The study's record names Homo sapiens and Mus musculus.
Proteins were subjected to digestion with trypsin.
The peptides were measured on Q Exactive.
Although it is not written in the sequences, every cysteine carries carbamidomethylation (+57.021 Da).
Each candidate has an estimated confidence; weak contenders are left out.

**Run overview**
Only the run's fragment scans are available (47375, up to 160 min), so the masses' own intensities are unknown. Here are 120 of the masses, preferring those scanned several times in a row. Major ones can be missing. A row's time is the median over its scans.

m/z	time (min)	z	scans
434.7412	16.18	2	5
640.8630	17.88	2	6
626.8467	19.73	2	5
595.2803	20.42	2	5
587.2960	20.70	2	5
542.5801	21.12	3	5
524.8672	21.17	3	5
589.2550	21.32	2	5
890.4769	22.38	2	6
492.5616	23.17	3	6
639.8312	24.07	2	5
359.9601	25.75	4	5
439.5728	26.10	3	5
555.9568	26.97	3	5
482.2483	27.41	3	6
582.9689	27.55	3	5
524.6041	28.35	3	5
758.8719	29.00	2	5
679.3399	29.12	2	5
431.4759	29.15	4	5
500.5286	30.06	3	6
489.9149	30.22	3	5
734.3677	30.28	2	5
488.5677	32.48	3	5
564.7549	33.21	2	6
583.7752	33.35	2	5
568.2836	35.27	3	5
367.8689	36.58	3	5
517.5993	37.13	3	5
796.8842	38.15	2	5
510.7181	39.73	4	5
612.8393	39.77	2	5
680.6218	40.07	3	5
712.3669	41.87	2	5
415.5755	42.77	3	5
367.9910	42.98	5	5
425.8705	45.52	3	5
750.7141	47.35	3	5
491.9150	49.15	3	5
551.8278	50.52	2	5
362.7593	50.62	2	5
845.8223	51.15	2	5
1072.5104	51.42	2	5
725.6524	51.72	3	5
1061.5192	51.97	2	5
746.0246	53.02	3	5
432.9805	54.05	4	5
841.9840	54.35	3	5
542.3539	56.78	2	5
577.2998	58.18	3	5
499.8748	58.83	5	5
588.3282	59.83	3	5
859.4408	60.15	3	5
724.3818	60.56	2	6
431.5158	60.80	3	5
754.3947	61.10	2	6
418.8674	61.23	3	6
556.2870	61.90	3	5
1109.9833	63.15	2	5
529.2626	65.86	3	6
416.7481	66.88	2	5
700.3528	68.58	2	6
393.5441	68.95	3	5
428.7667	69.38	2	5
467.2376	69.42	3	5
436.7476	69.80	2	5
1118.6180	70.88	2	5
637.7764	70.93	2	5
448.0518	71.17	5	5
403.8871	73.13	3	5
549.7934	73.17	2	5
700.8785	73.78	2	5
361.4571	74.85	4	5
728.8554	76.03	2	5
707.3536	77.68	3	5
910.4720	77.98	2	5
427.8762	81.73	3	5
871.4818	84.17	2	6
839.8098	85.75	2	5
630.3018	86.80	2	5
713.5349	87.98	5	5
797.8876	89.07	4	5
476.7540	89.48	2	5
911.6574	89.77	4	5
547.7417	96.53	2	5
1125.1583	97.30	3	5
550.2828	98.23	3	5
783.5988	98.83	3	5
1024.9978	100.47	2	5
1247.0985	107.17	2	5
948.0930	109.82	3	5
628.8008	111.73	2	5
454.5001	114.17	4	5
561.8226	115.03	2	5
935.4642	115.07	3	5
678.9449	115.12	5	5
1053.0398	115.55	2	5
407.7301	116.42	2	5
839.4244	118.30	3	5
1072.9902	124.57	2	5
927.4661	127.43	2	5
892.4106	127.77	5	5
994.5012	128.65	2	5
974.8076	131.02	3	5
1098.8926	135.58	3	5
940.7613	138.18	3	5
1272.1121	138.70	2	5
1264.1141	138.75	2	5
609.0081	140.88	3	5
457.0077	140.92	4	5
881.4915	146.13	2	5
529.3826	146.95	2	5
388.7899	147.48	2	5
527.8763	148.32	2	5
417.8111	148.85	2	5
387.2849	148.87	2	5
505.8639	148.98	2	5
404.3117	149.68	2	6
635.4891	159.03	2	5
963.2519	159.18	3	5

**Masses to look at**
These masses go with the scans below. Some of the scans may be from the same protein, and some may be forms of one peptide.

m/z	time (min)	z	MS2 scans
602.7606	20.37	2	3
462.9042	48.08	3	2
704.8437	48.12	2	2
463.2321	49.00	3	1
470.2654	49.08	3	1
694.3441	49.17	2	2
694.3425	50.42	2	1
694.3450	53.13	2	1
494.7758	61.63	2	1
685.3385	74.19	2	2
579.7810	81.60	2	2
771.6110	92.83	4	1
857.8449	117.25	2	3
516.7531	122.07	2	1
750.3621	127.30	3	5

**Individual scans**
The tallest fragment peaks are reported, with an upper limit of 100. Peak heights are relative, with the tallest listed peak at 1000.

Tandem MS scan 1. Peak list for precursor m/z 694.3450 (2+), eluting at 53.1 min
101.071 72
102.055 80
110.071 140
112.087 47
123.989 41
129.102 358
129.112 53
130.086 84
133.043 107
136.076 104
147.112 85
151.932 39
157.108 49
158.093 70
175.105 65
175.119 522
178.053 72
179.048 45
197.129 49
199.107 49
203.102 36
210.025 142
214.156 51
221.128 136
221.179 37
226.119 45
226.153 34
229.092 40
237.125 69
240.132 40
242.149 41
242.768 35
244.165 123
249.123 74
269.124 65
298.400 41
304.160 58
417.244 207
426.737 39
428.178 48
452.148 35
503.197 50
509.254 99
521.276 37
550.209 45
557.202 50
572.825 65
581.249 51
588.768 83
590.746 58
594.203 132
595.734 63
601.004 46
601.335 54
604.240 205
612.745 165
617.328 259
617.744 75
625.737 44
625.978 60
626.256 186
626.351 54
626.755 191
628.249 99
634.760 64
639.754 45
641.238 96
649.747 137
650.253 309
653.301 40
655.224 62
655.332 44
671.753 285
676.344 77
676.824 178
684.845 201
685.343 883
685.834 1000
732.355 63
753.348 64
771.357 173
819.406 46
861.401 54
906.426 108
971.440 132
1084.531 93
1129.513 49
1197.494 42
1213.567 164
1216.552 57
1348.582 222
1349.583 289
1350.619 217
Peak assignments:
| m/z | ion |
|---|---|
| 175.119 | y1+ |
| 304.160 | y2+ |
| 417.244 | y3+ |
| 617.328 | y5+ |
| 732.355 | y6+ |
| 861.401 | y7+ |
| 509.254 | y8++ |
| 242.149 | b2+ |
| 771.357 | b6+ |
| 971.440 | b8+ |
| 1084.531 | b9+ |
| 1213.567 | b10+ |
| 157.108 | y1-H2O+ |
| 158.093 | y1-NH3+ |
| 1129.513 | y9-NH3+ |
| 753.348 | b6-H2O+ |
| 101.071 | a1+ |
| 214.156 | a2+ |
| 685.343 | precursor-H2O++ |
| 685.834 | precursor-NH3++ |
| 102.055 | E immonium |
| 112.087 | R-NH3 immonium |
| 129.112 | R immonium |
Leading candidate: QLEREN[+0.9840]AELER (99%)

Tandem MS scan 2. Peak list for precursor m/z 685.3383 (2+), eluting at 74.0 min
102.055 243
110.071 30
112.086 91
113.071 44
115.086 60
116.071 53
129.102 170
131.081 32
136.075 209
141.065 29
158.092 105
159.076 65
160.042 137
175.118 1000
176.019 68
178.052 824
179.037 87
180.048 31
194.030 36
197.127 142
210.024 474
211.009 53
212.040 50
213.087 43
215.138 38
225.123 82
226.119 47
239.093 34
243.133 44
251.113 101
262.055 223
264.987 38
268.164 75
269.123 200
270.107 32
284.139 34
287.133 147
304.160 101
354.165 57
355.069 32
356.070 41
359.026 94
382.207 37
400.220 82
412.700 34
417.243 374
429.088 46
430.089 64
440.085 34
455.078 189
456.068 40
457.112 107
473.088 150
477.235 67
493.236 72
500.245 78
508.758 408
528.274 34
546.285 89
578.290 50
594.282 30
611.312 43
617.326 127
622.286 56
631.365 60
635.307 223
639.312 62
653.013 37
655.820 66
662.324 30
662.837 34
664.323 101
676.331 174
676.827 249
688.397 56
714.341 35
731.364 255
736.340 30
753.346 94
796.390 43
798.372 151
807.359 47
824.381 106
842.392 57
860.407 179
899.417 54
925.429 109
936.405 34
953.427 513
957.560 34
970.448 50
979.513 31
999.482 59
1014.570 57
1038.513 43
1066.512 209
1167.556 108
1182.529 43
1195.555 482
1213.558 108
Against scan 1, this peptide measures about 18.01 Da lighter. Shared peaks include scan 1's y1+, y2+, y3+ and y5+. Shifted by that mass: scan 1's b6+ to 753.346, b8+ to 953.427, b9+ to 1066.512, b10+ to 1195.555.
Peak assignments:
| m/z | ion |
|---|---|
| 175.118 | y1+ |
| 304.160 | y2+ |
| 417.243 | y3+ |
| 546.285 | y4+ |
| 617.326 | y5+ |
| 731.364 | y6+ |
| 860.407 | y7+ |
| 508.758 | y8++ |
| 225.123 | b2+ |
| 354.165 | b3+ |
| 639.312 | b5+ |
| 753.346 | b6+ |
| 824.381 | b7+ |
| 412.700 | b7++ |
| 953.427 | b8+ |
| 1066.512 | b9+ |
| 1195.555 | b10+ |
| 158.092 | y1-NH3+ |
| 287.133 | y2-NH3+ |
| 400.220 | y3-NH3+ |
| 528.274 | y4-H2O+ |
| 714.341 | y6-NH3+ |
| 842.392 | y7-H2O+ |
| 999.482 | y8-NH3+ |
| 500.245 | y8-NH3++ |
| 493.236 | b4-NH3+ |
| 622.286 | b5-NH3+ |
| 807.359 | b7-NH3+ |
| 936.405 | b8-NH3+ |
| 197.127 | a2+ |
| 611.312 | a5+ |
| 796.390 | a7+ |
| 925.429 | a8+ |
| 1038.513 | a9+ |
| 1167.556 | a10+ |
| 676.331 | precursor-H2O++ |
| 676.827 | precursor-NH3++ |
| 215.138 | int(LE-CO) |
| 243.133 | int(LE) |
| 102.055 | E immonium |
| 112.086 | R-NH3 immonium |
Leading candidate: [-17.0265]-QLERENAELER (99%)
Likely interfering peptide: ASESSKPWPDATYGTGSASR, charge 3, m/z 685.65; its peaks: b2+ 159.076, y6+ 578.290, y7+ 635.307, y8+ 798.372, y9+ 899.417, y10+ 970.448, y12+ 1182.529

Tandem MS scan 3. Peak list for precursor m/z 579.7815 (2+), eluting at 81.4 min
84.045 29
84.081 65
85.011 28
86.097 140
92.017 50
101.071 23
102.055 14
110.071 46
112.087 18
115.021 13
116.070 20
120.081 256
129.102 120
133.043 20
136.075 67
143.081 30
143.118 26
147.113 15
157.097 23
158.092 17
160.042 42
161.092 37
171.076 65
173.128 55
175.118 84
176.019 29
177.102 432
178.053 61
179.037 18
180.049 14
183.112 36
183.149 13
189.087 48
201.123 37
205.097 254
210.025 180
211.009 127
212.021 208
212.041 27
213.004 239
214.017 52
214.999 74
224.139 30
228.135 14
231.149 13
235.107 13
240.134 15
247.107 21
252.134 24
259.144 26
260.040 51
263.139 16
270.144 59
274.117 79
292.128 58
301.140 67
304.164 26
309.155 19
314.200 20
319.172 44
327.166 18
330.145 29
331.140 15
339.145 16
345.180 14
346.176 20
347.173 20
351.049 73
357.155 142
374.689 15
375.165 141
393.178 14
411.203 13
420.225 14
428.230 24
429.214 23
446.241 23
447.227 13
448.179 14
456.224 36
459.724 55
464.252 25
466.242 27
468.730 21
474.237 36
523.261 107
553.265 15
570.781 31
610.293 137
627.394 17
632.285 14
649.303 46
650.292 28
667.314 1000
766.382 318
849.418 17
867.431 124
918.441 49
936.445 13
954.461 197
Peak assignments:
| m/z | ion |
|---|---|
| 175.118 | y1+ |
| 319.172 | y3+ |
| 466.242 | y4+ |
| 523.261 | y5+ |
| 610.293 | y6+ |
| 667.314 | y7+ |
| 766.382 | y8+ |
| 867.431 | y9+ |
| 954.461 | y10+ |
| 205.097 | b2+ |
| 292.128 | b3+ |
| 393.178 | b4+ |
| 158.092 | y1-NH3+ |
| 649.303 | y7-H2O+ |
| 650.292 | y7-NH3+ |
| 374.689 | y8-H2O++ |
| 849.418 | y9-H2O+ |
| 936.445 | y10-H2O+ |
| 468.730 | y10-H2O++ |
| 274.117 | b3-H2O+ |
| 375.165 | b4-H2O+ |
| 474.237 | b5-H2O+ |
| 177.102 | a2+ |
| 129.102 | int(VG-CO) |
| 157.097 | int(VG) |
| 161.092 | int(ST-CO) |
| 171.076 | int(ST-H2O) |
| 173.128 | int(TV-CO) |
| 183.112 | int(TV-H2O) |
| 189.087 | int(ST) |
| 201.123 | int(TV) |
| 235.107 | int(FS) |
| 112.087 | R-NH3 immonium |
| 120.081 | F immonium |
Leading candidate: GFSTVGSGFGSR (99%)

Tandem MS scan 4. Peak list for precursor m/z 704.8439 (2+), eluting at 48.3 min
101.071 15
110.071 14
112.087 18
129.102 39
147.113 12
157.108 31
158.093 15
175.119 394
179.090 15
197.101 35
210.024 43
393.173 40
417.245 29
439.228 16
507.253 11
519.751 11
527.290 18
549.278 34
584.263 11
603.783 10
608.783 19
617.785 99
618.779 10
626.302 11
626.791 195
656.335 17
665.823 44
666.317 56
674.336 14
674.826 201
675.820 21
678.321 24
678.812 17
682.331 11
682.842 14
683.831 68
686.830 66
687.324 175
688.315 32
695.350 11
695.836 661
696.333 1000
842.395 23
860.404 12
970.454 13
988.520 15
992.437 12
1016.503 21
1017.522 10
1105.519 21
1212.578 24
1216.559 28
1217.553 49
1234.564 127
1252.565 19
Relative to scan 1, the neutral mass is about 21.00 Da heavier. Shared peaks include scan 1's y1+ and y3+. Moved by the same mass: that scan's b8+ to 992.437, b9+ to 1105.519, b10+ to 1234.564.
Peak assignments:
| m/z | ion |
|---|---|
| 175.119 | y1+ |
| 417.245 | y3+ |
| 860.404 | y7+ |
| 1016.503 | y8+ |
| 584.263 | y9++ |
| 393.173 | b3+ |
| 549.278 | b4+ |
| 678.321 | b5+ |
| 992.437 | b8+ |
| 1105.519 | b9+ |
| 1234.564 | b10+ |
| 617.785 | b10++ |
| 157.108 | y1-H2O+ |
| 158.093 | y1-NH3+ |
| 842.395 | y7-H2O+ |
| 1216.559 | b10-H2O+ |
| 1217.553 | b10-NH3+ |
| 608.783 | b10-H2O++ |
| 101.071 | a1+ |
| 695.836 | precursor-H2O++ |
| 696.333 | precursor-NH3++ |
| 112.087 | R-NH3 immonium |
Leading candidate: QLERENAELER with a sodium ion in place of a proton (+21.982 Da) (unlocalised) (90%)

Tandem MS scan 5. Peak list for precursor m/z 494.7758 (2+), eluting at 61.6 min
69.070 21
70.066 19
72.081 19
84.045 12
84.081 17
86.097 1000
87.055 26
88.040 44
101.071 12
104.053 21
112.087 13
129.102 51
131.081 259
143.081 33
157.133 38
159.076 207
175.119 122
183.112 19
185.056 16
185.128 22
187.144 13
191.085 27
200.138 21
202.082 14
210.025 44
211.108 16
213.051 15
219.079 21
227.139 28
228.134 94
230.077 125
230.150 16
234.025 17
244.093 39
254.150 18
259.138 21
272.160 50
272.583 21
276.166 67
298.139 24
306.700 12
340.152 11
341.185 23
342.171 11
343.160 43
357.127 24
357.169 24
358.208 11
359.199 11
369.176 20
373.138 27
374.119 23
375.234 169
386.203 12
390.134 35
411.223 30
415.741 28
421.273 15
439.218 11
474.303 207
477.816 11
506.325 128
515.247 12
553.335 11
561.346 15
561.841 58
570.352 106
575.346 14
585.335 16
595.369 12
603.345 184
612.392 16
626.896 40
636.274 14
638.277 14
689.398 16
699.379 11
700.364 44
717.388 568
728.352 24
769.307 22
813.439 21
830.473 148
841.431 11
Peak assignments:
| m/z | ion |
|---|---|
| 175.119 | y1+ |
| 276.166 | y2+ |
| 375.234 | y3+ |
| 474.303 | y4+ |
| 603.345 | y5+ |
| 717.388 | y6+ |
| 359.199 | y6++ |
| 830.473 | y7+ |
| 415.741 | y7++ |
| 159.076 | b2+ |
| 272.160 | b3+ |
| 386.203 | b4+ |
| 515.247 | b5+ |
| 259.138 | y2-NH3+ |
| 358.208 | y3-NH3+ |
| 585.335 | y5-H2O+ |
| 699.379 | y6-H2O+ |
| 700.364 | y6-NH3+ |
| 813.439 | y7-NH3+ |
| 254.150 | b3-H2O+ |
| 369.176 | b4-NH3+ |
| 131.081 | a2+ |
| 157.133 | int(AI-CO) |
| 185.128 | int(AI) |
| 200.138 | int(IN-CO) |
| 228.134 | int(IN) |
| 244.093 | int(NE) |
| 343.160 | int(NEV) |
| 72.081 | V immonium |
| 84.045 | E-H2O immonium |
| 86.097 | L/I immonium |
| 87.055 | N immonium |
| 112.087 | R-NH3 immonium |
Leading candidate: SAINEVVTR (99%)

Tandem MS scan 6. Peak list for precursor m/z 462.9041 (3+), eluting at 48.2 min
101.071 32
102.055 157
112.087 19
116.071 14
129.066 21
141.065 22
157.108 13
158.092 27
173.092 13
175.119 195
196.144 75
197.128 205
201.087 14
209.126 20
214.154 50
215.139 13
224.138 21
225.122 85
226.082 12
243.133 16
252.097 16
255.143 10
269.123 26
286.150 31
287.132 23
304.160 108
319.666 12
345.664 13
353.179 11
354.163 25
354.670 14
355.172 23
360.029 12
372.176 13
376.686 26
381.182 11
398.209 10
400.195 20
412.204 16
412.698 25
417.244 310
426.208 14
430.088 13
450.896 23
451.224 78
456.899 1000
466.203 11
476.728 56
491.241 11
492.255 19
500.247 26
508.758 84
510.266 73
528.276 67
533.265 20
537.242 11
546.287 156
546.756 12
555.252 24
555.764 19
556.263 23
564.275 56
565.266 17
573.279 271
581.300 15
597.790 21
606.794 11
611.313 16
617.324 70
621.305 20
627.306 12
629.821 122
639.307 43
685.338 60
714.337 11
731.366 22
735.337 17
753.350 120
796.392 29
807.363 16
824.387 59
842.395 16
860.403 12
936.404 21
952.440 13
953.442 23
Compared with scan 1, the neutral mass is about 0.98 Da lighter. Recurring here: that scan's y1+, y2+, y3+ and y5+. Moved by the same mass, divided by the ion's charge: scan 1's y6+ to 731.366, y7+ to 860.403, y8++ to 508.758.
Peak assignments:
| m/z | ion |
|---|---|
| 175.119 | y1+ |
| 304.160 | y2+ |
| 417.244 | y3+ |
| 209.126 | y3++ |
| 546.287 | y4+ |
| 617.324 | y5+ |
| 731.366 | y6+ |
| 860.403 | y7+ |
| 508.758 | y8++ |
| 573.279 | y9++ |
| 629.821 | y10++ |
| 606.794 | b10++ |
| 157.108 | y1-H2O+ |
| 158.092 | y1-NH3+ |
| 286.150 | y2-H2O+ |
| 287.132 | y2-NH3+ |
| 528.276 | y4-H2O+ |
| 714.337 | y6-NH3+ |
| 842.395 | y7-H2O+ |
| 500.247 | y8-NH3++ |
| 564.275 | y9-H2O++ |
| 621.305 | y10-NH3++ |
| 224.138 | b2-H2O+ |
| 225.122 | b2-NH3+ |
| 353.179 | b3-H2O+ |
| 354.163 | b3-NH3+ |
| 510.266 | b4-NH3+ |
| 255.143 | b4-H2O++ |
| 639.307 | b5-NH3+ |
| 319.666 | b5-H2O++ |
| 753.350 | b6-NH3+ |
| 376.686 | b6-H2O++ |
| 824.387 | b7-NH3+ |
| 412.204 | b7-H2O++ |
| 412.698 | b7-NH3++ |
| 952.440 | b8-H2O+ |
| 476.728 | b8-H2O++ |
| 533.265 | b9-H2O++ |
| 597.790 | b10-H2O++ |
| 101.071 | a1+ |
| 214.154 | a2+ |
| 456.899 | precursor-H2O+++ |
| 173.092 | int(AE-CO) |
| 201.087 | int(AE) |
| 215.139 | int(LE-CO) |
| 243.133 | int(LE) |
| 372.176 | int(ELE) |
| 400.195 | int(REN) |
| 102.055 | E immonium |
| 112.087 | R-NH3 immonium |
Leading candidate: QLERENAELER (99%)

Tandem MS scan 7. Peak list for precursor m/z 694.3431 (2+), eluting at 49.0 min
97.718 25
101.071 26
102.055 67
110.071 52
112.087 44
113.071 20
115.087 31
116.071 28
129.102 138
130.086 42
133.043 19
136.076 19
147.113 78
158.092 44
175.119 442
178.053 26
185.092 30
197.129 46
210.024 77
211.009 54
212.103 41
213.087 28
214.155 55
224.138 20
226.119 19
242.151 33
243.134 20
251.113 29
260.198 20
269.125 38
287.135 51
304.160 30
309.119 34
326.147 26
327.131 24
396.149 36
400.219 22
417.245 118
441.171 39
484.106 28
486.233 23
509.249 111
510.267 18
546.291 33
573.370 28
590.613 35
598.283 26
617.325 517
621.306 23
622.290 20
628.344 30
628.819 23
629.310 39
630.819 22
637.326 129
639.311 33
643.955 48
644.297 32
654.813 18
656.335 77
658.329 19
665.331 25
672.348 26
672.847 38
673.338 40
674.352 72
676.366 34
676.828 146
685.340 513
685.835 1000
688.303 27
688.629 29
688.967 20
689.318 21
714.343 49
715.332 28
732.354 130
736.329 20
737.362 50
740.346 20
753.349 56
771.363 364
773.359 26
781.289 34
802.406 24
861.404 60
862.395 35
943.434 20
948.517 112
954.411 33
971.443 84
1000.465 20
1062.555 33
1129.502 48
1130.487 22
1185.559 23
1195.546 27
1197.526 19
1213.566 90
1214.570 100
The same precursor as scan 1, but 4 min earlier. Recurring here: that scan's b10+, y1+, y2+, y3+, y5+, y6+, y7+ and y8++.
Peak assignments:
| m/z | ion |
|---|---|
| 175.119 | y1+ |
| 304.160 | y2+ |
| 417.245 | y3+ |
| 546.291 | y4+ |
| 617.325 | y5+ |
| 732.354 | y6+ |
| 861.404 | y7+ |
| 509.249 | y8++ |
| 242.151 | b2+ |
| 656.335 | b5+ |
| 771.363 | b6+ |
| 971.443 | b8+ |
| 486.233 | b8++ |
| 1213.566 | b10+ |
| 158.092 | y1-NH3+ |
| 287.135 | y2-NH3+ |
| 400.219 | y3-NH3+ |
| 714.343 | y6-H2O+ |
| 715.332 | y6-NH3+ |
| 1000.465 | y8-NH3+ |
| 1129.502 | y9-NH3+ |
| 621.306 | y10-H2O++ |
| 224.138 | b2-H2O+ |
| 510.267 | b4-NH3+ |
| 639.311 | b5-NH3+ |
| 753.349 | b6-H2O+ |
| 954.411 | b8-NH3+ |
| 1195.546 | b10-H2O+ |
| 598.283 | b10-H2O++ |
| 101.071 | a1+ |
| 214.155 | a2+ |
| 628.344 | a5+ |
| 685.340 | precursor-H2O++ |
| 685.835 | precursor-NH3++ |
| 243.134 | int(LE) |
| 102.055 | E immonium |
| 112.087 | R-NH3 immonium |
| 1214.570 | b10+ isotope |
Leading candidate: QLEREN[+0.9840]AELER (99%)

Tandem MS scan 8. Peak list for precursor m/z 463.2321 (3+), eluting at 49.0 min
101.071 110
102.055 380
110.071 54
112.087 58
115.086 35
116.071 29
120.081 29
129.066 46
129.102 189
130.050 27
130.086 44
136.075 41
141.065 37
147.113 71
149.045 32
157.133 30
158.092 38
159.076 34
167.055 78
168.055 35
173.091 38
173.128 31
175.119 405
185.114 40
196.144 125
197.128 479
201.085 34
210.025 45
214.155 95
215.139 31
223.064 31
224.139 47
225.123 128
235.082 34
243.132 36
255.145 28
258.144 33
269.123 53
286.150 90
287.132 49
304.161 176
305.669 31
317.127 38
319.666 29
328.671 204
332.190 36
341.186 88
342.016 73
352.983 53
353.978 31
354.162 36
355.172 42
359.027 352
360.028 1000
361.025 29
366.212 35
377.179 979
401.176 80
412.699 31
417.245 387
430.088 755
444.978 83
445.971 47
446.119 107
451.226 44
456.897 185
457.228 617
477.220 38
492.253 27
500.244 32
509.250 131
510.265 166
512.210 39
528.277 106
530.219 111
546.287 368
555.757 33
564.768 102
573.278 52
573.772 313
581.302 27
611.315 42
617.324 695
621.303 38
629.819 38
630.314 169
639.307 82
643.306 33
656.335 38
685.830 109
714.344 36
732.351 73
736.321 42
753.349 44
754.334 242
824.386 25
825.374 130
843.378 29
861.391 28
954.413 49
The same neutral mass as scan 1, at another charge, but 4 min earlier. The peaks in common include scan 1's y1+, y2+, y3+, y5+, y6+, y7+ and y8++.
Peak assignments:
| m/z | ion |
|---|---|
| 175.119 | y1+ |
| 304.161 | y2+ |
| 417.245 | y3+ |
| 546.287 | y4+ |
| 617.324 | y5+ |
| 732.351 | y6+ |
| 861.391 | y7+ |
| 509.250 | y8++ |
| 573.772 | y9++ |
| 630.314 | y10++ |
| 656.335 | b5+ |
| 328.671 | b5++ |
| 158.092 | y1-NH3+ |
| 286.150 | y2-H2O+ |
| 287.132 | y2-NH3+ |
| 528.277 | y4-H2O+ |
| 714.344 | y6-H2O+ |
| 843.378 | y7-H2O+ |
| 500.244 | y8-H2O++ |
| 564.768 | y9-H2O++ |
| 621.303 | y10-H2O++ |
| 224.139 | b2-H2O+ |
| 225.123 | b2-NH3+ |
| 354.162 | b3-NH3+ |
| 510.265 | b4-NH3+ |
| 255.145 | b4-H2O++ |
| 639.307 | b5-NH3+ |
| 319.666 | b5-H2O++ |
| 753.349 | b6-H2O+ |
| 754.334 | b6-NH3+ |
| 377.179 | b6-H2O++ |
| 824.386 | b7-H2O+ |
| 825.374 | b7-NH3+ |
| 412.699 | b7-H2O++ |
| 954.413 | b8-NH3+ |
| 477.220 | b8-H2O++ |
| 101.071 | a1+ |
| 214.155 | a2+ |
| 457.228 | precursor-H2O+++ |
| 173.091 | int(AE-CO) |
| 201.085 | int(AE) |
| 215.139 | int(LE-CO) |
| 243.132 | int(LE) |
| 401.176 | int(REN[+0.9840]) |
| 530.219 | int(EREN[+0.9840]) |
| 102.055 | E immonium |
| 112.087 | R-NH3 immonium |
Leading candidate: QLEREN[+0.9840]AELER (99%)

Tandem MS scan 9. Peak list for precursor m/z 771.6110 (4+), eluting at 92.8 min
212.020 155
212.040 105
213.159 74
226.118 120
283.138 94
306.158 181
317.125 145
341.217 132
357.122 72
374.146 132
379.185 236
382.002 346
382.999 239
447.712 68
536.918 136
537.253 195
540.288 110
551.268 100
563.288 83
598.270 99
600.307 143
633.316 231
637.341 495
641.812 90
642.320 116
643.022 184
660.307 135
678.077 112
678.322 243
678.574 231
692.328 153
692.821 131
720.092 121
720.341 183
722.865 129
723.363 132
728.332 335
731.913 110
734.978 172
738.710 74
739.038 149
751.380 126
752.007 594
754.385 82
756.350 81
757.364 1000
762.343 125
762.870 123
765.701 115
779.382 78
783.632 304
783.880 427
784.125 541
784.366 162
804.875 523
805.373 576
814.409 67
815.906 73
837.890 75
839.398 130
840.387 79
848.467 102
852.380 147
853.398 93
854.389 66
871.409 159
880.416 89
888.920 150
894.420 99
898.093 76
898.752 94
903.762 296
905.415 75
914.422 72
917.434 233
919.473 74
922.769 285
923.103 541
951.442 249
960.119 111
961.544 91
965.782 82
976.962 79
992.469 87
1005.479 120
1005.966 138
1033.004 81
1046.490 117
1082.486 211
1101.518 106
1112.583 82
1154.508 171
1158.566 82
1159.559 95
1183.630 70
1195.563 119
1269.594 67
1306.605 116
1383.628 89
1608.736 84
Peak assignments:
| m/z | ion |
|---|---|
| 306.158 | y2+ |
| 660.307 | y5+ |
| 757.364 | y6+ |
| 379.185 | y6++ |
| 894.420 | y7+ |
| 447.712 | y7++ |
| 951.442 | y8+ |
| 1082.486 | y9+ |
| 1195.563 | y10+ |
| 1383.628 | y12+ |
| 692.328 | y12++ |
| 756.350 | y13++ |
| 1608.736 | y14+ |
| 804.875 | y14++ |
| 536.918 | y14+++ |
| 840.387 | y15++ |
| 888.920 | y16++ |
| 917.434 | y17++ |
| 871.409 | y24+++ |
| 903.762 | y25+++ |
| 922.769 | y26+++ |
| 317.125 | b3+ |
| 374.146 | b4+ |
| 1306.605 | b13+ |
| 880.416 | y16-NH3++ |
| 357.122 | b4-NH3+ |
| 992.469 | b20-NH3++ |
| 1154.508 | b23-H2O++ |
| 226.118 | int(GPA) |
| 283.138 | int(QGP) |
| 537.253 | y14+++ isotope |
| 805.373 | y14++ isotope |
| 923.103 | y26+++ isotope |
Leading candidate: GMQGPPGPRENQGPAPQGMIMGHPPQEMR via the M+1 peak (95%)

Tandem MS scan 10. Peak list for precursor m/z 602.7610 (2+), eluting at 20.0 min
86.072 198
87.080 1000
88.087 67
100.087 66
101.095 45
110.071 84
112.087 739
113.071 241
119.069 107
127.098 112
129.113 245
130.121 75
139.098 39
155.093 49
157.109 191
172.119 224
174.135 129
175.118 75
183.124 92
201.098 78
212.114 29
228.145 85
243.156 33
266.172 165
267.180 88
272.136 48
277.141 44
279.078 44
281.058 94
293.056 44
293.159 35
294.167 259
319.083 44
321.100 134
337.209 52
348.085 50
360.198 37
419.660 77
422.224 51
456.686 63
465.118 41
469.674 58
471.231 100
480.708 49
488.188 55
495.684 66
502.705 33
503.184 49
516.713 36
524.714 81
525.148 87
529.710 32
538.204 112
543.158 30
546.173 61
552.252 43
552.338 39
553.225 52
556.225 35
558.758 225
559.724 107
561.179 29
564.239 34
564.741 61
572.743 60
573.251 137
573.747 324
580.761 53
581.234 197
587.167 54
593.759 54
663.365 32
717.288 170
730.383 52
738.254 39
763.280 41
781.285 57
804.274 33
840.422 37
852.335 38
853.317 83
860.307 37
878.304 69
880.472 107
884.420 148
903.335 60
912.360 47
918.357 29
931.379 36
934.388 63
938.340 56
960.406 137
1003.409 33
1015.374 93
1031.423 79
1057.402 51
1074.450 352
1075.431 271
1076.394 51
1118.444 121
Peak assignments: nothing assigned
Leading candidate: unknown

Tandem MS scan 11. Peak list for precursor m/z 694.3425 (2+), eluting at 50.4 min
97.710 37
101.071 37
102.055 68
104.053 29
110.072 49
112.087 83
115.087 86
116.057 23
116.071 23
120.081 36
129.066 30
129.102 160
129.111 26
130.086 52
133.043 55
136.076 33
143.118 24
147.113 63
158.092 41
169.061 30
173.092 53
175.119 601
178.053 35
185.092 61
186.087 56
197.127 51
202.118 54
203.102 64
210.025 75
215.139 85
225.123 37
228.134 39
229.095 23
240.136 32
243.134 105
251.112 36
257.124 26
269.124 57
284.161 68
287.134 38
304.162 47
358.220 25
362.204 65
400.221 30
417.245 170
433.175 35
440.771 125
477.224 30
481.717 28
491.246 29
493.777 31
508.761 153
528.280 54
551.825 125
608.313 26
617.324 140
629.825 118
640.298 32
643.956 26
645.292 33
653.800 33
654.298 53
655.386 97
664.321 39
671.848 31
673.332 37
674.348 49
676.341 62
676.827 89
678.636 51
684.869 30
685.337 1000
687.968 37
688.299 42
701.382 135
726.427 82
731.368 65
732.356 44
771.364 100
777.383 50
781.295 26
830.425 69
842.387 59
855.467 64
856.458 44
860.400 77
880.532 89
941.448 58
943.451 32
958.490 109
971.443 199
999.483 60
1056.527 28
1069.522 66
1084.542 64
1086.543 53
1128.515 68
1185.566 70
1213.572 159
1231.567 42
The same precursor as scan 7. A modification may sit on another residue here, which would move the fragments between the two sites. The peaks in common include that scan's b6+, b8+, b10+, y1+, y2+, y3+ and y5+.
Peak assignments:
| m/z | ion |
|---|---|
| 175.119 | y1+ |
| 304.162 | y2+ |
| 417.245 | y3+ |
| 617.324 | y5+ |
| 731.368 | y6+ |
| 860.400 | y7+ |
| 508.761 | y8++ |
| 629.825 | y10++ |
| 243.134 | b2+ |
| 528.280 | b4+ |
| 771.364 | b6+ |
| 971.443 | b8+ |
| 1084.542 | b9+ |
| 1213.572 | b10+ |
| 158.092 | y1-NH3+ |
| 287.134 | y2-NH3+ |
| 400.221 | y3-NH3+ |
| 999.483 | y8-NH3+ |
| 1128.515 | y9-NH3+ |
| 225.123 | b2-H2O+ |
| 640.298 | b5-NH3+ |
| 477.224 | b8-H2O++ |
| 102.055 | a1+ |
| 215.139 | a2+ |
| 943.451 | a8+ |
| 1056.527 | a9+ |
| 685.337 | precursor-H2O++ |
| 186.087 | int(NA) |
| 112.087 | R-NH3 immonium |
Leading candidate: Q[+0.9840]LERENAELER (99%)

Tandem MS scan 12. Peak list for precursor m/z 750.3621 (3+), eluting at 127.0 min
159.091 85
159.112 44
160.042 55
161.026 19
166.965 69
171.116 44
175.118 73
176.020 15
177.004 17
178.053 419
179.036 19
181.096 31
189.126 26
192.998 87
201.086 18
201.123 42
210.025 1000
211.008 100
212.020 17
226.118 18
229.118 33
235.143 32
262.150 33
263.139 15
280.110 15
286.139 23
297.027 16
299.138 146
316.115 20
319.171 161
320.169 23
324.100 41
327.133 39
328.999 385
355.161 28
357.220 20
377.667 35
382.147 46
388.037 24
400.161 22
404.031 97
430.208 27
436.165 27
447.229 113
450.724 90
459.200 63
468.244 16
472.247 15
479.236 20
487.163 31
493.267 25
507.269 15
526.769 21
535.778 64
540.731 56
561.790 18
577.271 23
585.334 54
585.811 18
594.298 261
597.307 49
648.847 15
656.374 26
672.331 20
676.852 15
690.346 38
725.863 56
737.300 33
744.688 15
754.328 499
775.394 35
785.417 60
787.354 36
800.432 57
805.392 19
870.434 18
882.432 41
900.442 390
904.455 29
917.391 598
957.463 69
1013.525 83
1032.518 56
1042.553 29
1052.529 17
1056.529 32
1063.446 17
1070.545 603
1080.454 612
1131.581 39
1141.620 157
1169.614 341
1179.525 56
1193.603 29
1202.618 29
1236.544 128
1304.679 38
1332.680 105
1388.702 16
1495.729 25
Peak assignments: nothing assigned
Leading candidate: unassigned

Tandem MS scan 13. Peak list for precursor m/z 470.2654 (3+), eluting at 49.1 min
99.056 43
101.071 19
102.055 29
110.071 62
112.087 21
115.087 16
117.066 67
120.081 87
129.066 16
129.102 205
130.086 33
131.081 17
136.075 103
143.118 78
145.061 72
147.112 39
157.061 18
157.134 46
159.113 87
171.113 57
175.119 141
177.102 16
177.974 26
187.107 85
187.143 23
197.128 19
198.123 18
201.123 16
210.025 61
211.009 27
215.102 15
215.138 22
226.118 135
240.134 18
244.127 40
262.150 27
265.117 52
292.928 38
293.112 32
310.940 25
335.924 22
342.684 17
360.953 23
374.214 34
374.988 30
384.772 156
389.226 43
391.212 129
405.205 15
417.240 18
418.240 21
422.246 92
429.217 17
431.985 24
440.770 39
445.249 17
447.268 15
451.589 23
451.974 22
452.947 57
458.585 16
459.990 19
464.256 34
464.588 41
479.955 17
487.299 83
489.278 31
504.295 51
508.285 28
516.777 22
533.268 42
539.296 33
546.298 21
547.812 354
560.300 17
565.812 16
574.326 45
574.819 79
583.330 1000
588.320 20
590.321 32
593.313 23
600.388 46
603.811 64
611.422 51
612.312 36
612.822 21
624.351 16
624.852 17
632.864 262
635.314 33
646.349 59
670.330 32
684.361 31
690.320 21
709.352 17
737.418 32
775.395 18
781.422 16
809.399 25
Peak assignments:
| m/z | ion |
|---|---|
| 175.119 | y1+ |
| 374.214 | y3+ |
| 487.299 | y4+ |
| 504.295 | y8++ |
| 547.812 | y9++ |
| 583.330 | y10++ |
| 389.226 | y10+++ |
| 632.864 | y11++ |
| 422.246 | y11+++ |
| 145.061 | b2+ |
| 244.127 | b3+ |
| 809.399 | b8+ |
| 405.205 | b8++ |
| 539.296 | y9-NH3++ |
| 574.326 | y10-H2O++ |
| 574.819 | y10-NH3++ |
| 624.351 | y11-NH3++ |
| 226.118 | b3-H2O+ |
| 117.066 | a2+ |
| 464.256 | precursor-H2O+++ |
| 464.588 | precursor-NH3+++ |
| 143.118 | int(VA-CO) |
| 159.113 | int(SV-CO) |
| 171.113 | int(VA) |
| 187.107 | int(SV) |
| 429.217 | int(ASNR) |
| 101.071 | Q immonium |
| 110.071 | H immonium |
| 112.087 | R-NH3 immonium |
| 624.852 | y11-NH3++ isotope |
Leading candidate: GSVASNRHLLQAR (99%)

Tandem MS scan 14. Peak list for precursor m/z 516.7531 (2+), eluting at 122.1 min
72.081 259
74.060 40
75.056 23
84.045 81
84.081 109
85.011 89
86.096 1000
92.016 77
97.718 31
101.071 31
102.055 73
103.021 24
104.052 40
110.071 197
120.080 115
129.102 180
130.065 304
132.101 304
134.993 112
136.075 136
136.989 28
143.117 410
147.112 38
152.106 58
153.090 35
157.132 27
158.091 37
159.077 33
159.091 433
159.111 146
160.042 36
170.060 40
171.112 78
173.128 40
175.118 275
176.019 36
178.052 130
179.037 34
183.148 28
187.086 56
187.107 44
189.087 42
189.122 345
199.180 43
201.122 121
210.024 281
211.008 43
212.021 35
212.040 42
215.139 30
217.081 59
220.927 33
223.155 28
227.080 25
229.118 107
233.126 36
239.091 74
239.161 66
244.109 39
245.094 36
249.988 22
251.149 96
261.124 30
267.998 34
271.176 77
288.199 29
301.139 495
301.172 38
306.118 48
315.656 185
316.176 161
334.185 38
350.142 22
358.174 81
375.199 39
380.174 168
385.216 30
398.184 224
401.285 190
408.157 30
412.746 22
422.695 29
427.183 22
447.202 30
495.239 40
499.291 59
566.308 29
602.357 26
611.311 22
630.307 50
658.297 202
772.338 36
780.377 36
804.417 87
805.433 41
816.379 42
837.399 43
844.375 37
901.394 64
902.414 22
Peak assignments:
| m/z | ion |
|---|---|
| 132.101 | y1+ |
| 189.122 | y2+ |
| 375.199 | y3+ |
| 251.149 | b2+ |
| 398.184 | b3+ |
| 495.239 | b4+ |
| 658.297 | b5+ |
| 844.375 | b6+ |
| 422.695 | b6++ |
| 901.394 | b7+ |
| 171.112 | y2-H2O+ |
| 334.185 | b3-CH4SO+ |
| 380.174 | b3-H2O+ |
| 780.377 | b6-CH4SO+ |
| 837.399 | b7-CH4SO+ |
| 223.155 | a2+ |
| 630.307 | a5+ |
| 816.379 | a6+ |
| 408.157 | int(M[+15.9949]PY) |
| 447.202 | int(PYW) |
| 86.096 | L/I immonium |
| 104.052 | M immonium |
| 110.071 | H immonium |
| 136.075 | Y immonium |
| 159.091 | W immonium |
Leading candidate: HLM[+15.9949]PYWGI (99%)

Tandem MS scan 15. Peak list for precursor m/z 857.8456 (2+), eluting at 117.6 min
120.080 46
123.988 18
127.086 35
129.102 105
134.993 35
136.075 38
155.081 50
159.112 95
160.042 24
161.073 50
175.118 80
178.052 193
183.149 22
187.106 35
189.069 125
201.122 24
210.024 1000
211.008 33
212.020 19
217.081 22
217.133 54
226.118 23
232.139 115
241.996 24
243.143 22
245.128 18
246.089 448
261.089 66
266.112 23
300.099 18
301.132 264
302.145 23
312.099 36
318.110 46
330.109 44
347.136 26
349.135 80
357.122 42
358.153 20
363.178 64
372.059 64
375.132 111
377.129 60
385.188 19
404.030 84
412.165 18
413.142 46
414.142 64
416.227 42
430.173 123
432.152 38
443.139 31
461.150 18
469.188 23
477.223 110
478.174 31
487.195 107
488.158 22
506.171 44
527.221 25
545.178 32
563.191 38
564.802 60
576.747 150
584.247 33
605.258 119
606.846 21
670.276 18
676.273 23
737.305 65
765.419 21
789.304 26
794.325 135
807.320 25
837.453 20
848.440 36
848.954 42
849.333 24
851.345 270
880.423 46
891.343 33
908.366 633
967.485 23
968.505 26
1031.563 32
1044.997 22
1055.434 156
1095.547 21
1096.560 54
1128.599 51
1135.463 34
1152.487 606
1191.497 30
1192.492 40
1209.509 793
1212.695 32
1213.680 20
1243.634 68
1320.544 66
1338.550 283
Peak assignments:
| m/z | ion |
|---|---|
| 175.118 | y1+ |
| 232.139 | y2+ |
| 363.178 | y3+ |
| 477.223 | y4+ |
| 737.305 | y6+ |
| 794.325 | y7+ |
| 851.345 | y8+ |
| 908.366 | y9+ |
| 1055.434 | y10+ |
| 1152.487 | y11+ |
| 576.747 | y11++ |
| 1209.509 | y12+ |
| 605.258 | y12++ |
| 1338.550 | y13+ |
| 189.069 | b2+ |
| 246.089 | b3+ |
| 377.129 | b4+ |
| 506.171 | b5+ |
| 563.191 | b6+ |
| 807.320 | b8+ |
| 891.343 | y9-NH3+ |
| 1135.463 | y11-NH3+ |
| 1191.497 | y12-H2O+ |
| 1192.492 | y12-NH3+ |
| 1320.544 | y13-H2O+ |
| 488.158 | b5-H2O+ |
| 545.178 | b6-H2O+ |
| 789.304 | b8-H2O+ |
| 161.073 | a2+ |
| 349.135 | a4+ |
| 478.174 | a5+ |
| 849.333 | precursor-NH3++ |
| 127.086 | int(GP-CO) |
| 155.081 | int(GP) |
| 217.133 | int(PF-CO) |
| 245.128 | int(PF) |
| 261.089 | int(ME) |
| 300.099 | int(GME-H2O) |
| 318.110 | int(GME) |
| 357.122 | int(MEN-H2O) |
| 375.132 | int(MEN) |
| 432.152 | int(GMEN) |
| 120.080 | F immonium |
Leading candidate: MGGMEGPFGGGMENMGR (99%)

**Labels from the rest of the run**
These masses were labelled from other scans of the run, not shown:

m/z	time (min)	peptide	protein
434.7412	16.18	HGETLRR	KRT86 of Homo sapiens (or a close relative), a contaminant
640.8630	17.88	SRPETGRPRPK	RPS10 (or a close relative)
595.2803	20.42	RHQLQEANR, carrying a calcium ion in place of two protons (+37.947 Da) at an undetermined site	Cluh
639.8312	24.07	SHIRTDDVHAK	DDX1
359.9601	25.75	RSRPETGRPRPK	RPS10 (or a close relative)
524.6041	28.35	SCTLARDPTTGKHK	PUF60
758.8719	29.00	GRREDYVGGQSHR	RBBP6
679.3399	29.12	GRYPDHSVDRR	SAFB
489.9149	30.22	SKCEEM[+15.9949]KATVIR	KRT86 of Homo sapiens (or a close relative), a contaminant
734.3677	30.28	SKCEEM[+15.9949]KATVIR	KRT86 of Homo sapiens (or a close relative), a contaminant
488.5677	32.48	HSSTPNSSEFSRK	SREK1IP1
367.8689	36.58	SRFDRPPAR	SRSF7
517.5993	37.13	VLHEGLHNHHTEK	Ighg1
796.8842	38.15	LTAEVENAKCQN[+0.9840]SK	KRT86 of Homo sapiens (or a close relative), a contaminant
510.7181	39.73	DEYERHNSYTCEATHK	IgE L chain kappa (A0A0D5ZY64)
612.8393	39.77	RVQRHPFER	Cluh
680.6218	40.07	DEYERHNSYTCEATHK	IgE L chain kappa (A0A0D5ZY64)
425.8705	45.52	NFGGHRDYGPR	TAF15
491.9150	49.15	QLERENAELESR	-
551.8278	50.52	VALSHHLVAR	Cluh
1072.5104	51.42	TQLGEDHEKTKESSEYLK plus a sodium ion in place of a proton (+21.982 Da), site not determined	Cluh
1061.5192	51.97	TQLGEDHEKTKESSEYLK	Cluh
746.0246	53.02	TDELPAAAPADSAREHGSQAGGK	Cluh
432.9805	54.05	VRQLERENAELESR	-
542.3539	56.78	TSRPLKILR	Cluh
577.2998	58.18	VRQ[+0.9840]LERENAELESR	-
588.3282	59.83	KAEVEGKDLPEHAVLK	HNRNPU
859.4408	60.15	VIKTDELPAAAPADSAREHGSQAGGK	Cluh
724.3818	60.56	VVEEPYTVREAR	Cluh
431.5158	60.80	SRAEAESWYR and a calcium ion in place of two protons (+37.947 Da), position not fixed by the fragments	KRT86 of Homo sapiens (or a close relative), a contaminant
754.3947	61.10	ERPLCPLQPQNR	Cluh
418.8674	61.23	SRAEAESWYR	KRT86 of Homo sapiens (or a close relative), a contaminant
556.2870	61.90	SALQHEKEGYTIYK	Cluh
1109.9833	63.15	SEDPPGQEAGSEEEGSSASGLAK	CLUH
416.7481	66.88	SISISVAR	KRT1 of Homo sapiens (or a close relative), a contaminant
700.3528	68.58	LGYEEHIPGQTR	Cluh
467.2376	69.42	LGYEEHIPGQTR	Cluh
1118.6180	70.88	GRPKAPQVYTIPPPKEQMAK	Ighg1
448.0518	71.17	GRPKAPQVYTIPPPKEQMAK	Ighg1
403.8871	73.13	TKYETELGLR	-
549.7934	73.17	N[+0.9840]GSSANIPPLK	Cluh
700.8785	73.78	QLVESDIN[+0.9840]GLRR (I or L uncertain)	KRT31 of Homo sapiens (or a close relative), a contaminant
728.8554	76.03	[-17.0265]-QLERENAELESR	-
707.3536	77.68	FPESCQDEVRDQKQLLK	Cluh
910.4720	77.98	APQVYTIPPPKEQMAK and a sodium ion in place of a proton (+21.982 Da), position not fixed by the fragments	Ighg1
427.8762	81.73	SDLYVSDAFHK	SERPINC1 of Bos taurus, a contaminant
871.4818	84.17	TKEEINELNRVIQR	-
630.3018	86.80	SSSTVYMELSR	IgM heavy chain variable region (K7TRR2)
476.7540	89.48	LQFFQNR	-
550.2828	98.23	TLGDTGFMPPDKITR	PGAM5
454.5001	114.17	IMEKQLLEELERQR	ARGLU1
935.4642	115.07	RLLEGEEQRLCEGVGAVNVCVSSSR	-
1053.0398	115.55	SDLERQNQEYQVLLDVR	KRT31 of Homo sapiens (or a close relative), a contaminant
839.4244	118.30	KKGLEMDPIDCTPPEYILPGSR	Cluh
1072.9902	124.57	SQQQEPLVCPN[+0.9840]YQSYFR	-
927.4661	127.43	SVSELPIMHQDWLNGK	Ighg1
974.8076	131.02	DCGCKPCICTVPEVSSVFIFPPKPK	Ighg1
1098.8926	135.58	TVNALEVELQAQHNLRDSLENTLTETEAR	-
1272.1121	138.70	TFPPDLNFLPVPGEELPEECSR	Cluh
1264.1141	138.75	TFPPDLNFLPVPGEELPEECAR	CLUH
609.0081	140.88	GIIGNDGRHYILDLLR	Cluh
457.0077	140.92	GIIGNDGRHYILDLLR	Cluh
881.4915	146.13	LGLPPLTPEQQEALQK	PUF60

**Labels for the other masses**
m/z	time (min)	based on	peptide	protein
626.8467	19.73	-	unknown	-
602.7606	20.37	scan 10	unknown	-
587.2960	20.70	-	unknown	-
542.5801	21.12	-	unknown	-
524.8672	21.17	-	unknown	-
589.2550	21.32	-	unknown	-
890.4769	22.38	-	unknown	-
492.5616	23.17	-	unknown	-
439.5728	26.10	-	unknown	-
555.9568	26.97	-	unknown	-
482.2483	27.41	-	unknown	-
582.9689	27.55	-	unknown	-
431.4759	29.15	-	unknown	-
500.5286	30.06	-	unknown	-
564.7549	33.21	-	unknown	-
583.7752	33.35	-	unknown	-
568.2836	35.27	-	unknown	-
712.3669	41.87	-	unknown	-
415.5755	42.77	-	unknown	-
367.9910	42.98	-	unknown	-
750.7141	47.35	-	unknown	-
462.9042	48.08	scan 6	QLERENAELER	-
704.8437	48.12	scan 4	QLERENAELER with a sodium ion in place of a proton (+21.982 Da); the site is not settled	-
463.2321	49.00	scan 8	QLEREN[+0.9840]AELER	-
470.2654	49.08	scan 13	GSVASNRHLLQAR	DUSP14
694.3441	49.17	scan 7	QLEREN[+0.9840]AELER	-
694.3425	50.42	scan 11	Q[+0.9840]LERENAELER	-
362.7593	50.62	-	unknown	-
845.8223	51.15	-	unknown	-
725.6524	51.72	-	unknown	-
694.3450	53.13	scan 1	QLEREN[+0.9840]AELER	-
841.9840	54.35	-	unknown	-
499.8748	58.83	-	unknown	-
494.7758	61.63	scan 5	SAINEVVTR	RPL31
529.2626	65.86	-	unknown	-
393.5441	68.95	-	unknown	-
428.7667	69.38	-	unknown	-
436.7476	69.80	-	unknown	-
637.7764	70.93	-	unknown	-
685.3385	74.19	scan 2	[-17.0265]-QLERENAELER	-
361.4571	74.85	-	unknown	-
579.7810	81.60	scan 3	GFSTVGSGFGSR	-
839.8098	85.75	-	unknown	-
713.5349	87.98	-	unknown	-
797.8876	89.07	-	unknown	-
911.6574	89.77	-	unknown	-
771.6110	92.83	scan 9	GMQGPPGPRENQGPAPQGMIMGHPPQEMR via the M+1 peak	WDR33
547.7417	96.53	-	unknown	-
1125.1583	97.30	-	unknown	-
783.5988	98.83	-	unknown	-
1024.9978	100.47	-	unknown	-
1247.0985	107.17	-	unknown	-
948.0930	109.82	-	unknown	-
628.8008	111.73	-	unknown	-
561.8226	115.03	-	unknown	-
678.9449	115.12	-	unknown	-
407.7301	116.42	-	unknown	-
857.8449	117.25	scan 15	MGGMEGPFGGGMENMGR	HNRNPM
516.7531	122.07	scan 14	HLM[+15.9949]PYWGI	DUSP14
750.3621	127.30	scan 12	unknown	-
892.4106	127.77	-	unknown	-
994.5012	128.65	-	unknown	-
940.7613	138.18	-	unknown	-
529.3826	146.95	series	probably a PEG-type polymer or detergent, one of a series 44.026 Da apart in neutral mass	-
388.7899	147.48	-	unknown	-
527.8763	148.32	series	probably a PEG-type polymer or detergent, one of a series 44.026 Da apart in neutral mass	-
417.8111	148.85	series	probably a PEG-type polymer or detergent, one of a series 44.026 Da apart in neutral mass	-
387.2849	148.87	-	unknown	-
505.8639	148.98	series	probably a PEG-type polymer or detergent, one of a series 44.026 Da apart in neutral mass	-
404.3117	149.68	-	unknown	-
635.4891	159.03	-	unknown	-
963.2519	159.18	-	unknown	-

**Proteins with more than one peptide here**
- Scans 13 and 14: 2 peptides of Dual specificity protein phosphatase 14 (DUSP14, O95147, Homo sapiens). These scans cover residues 39-51 and 191-198 of its 198 residues.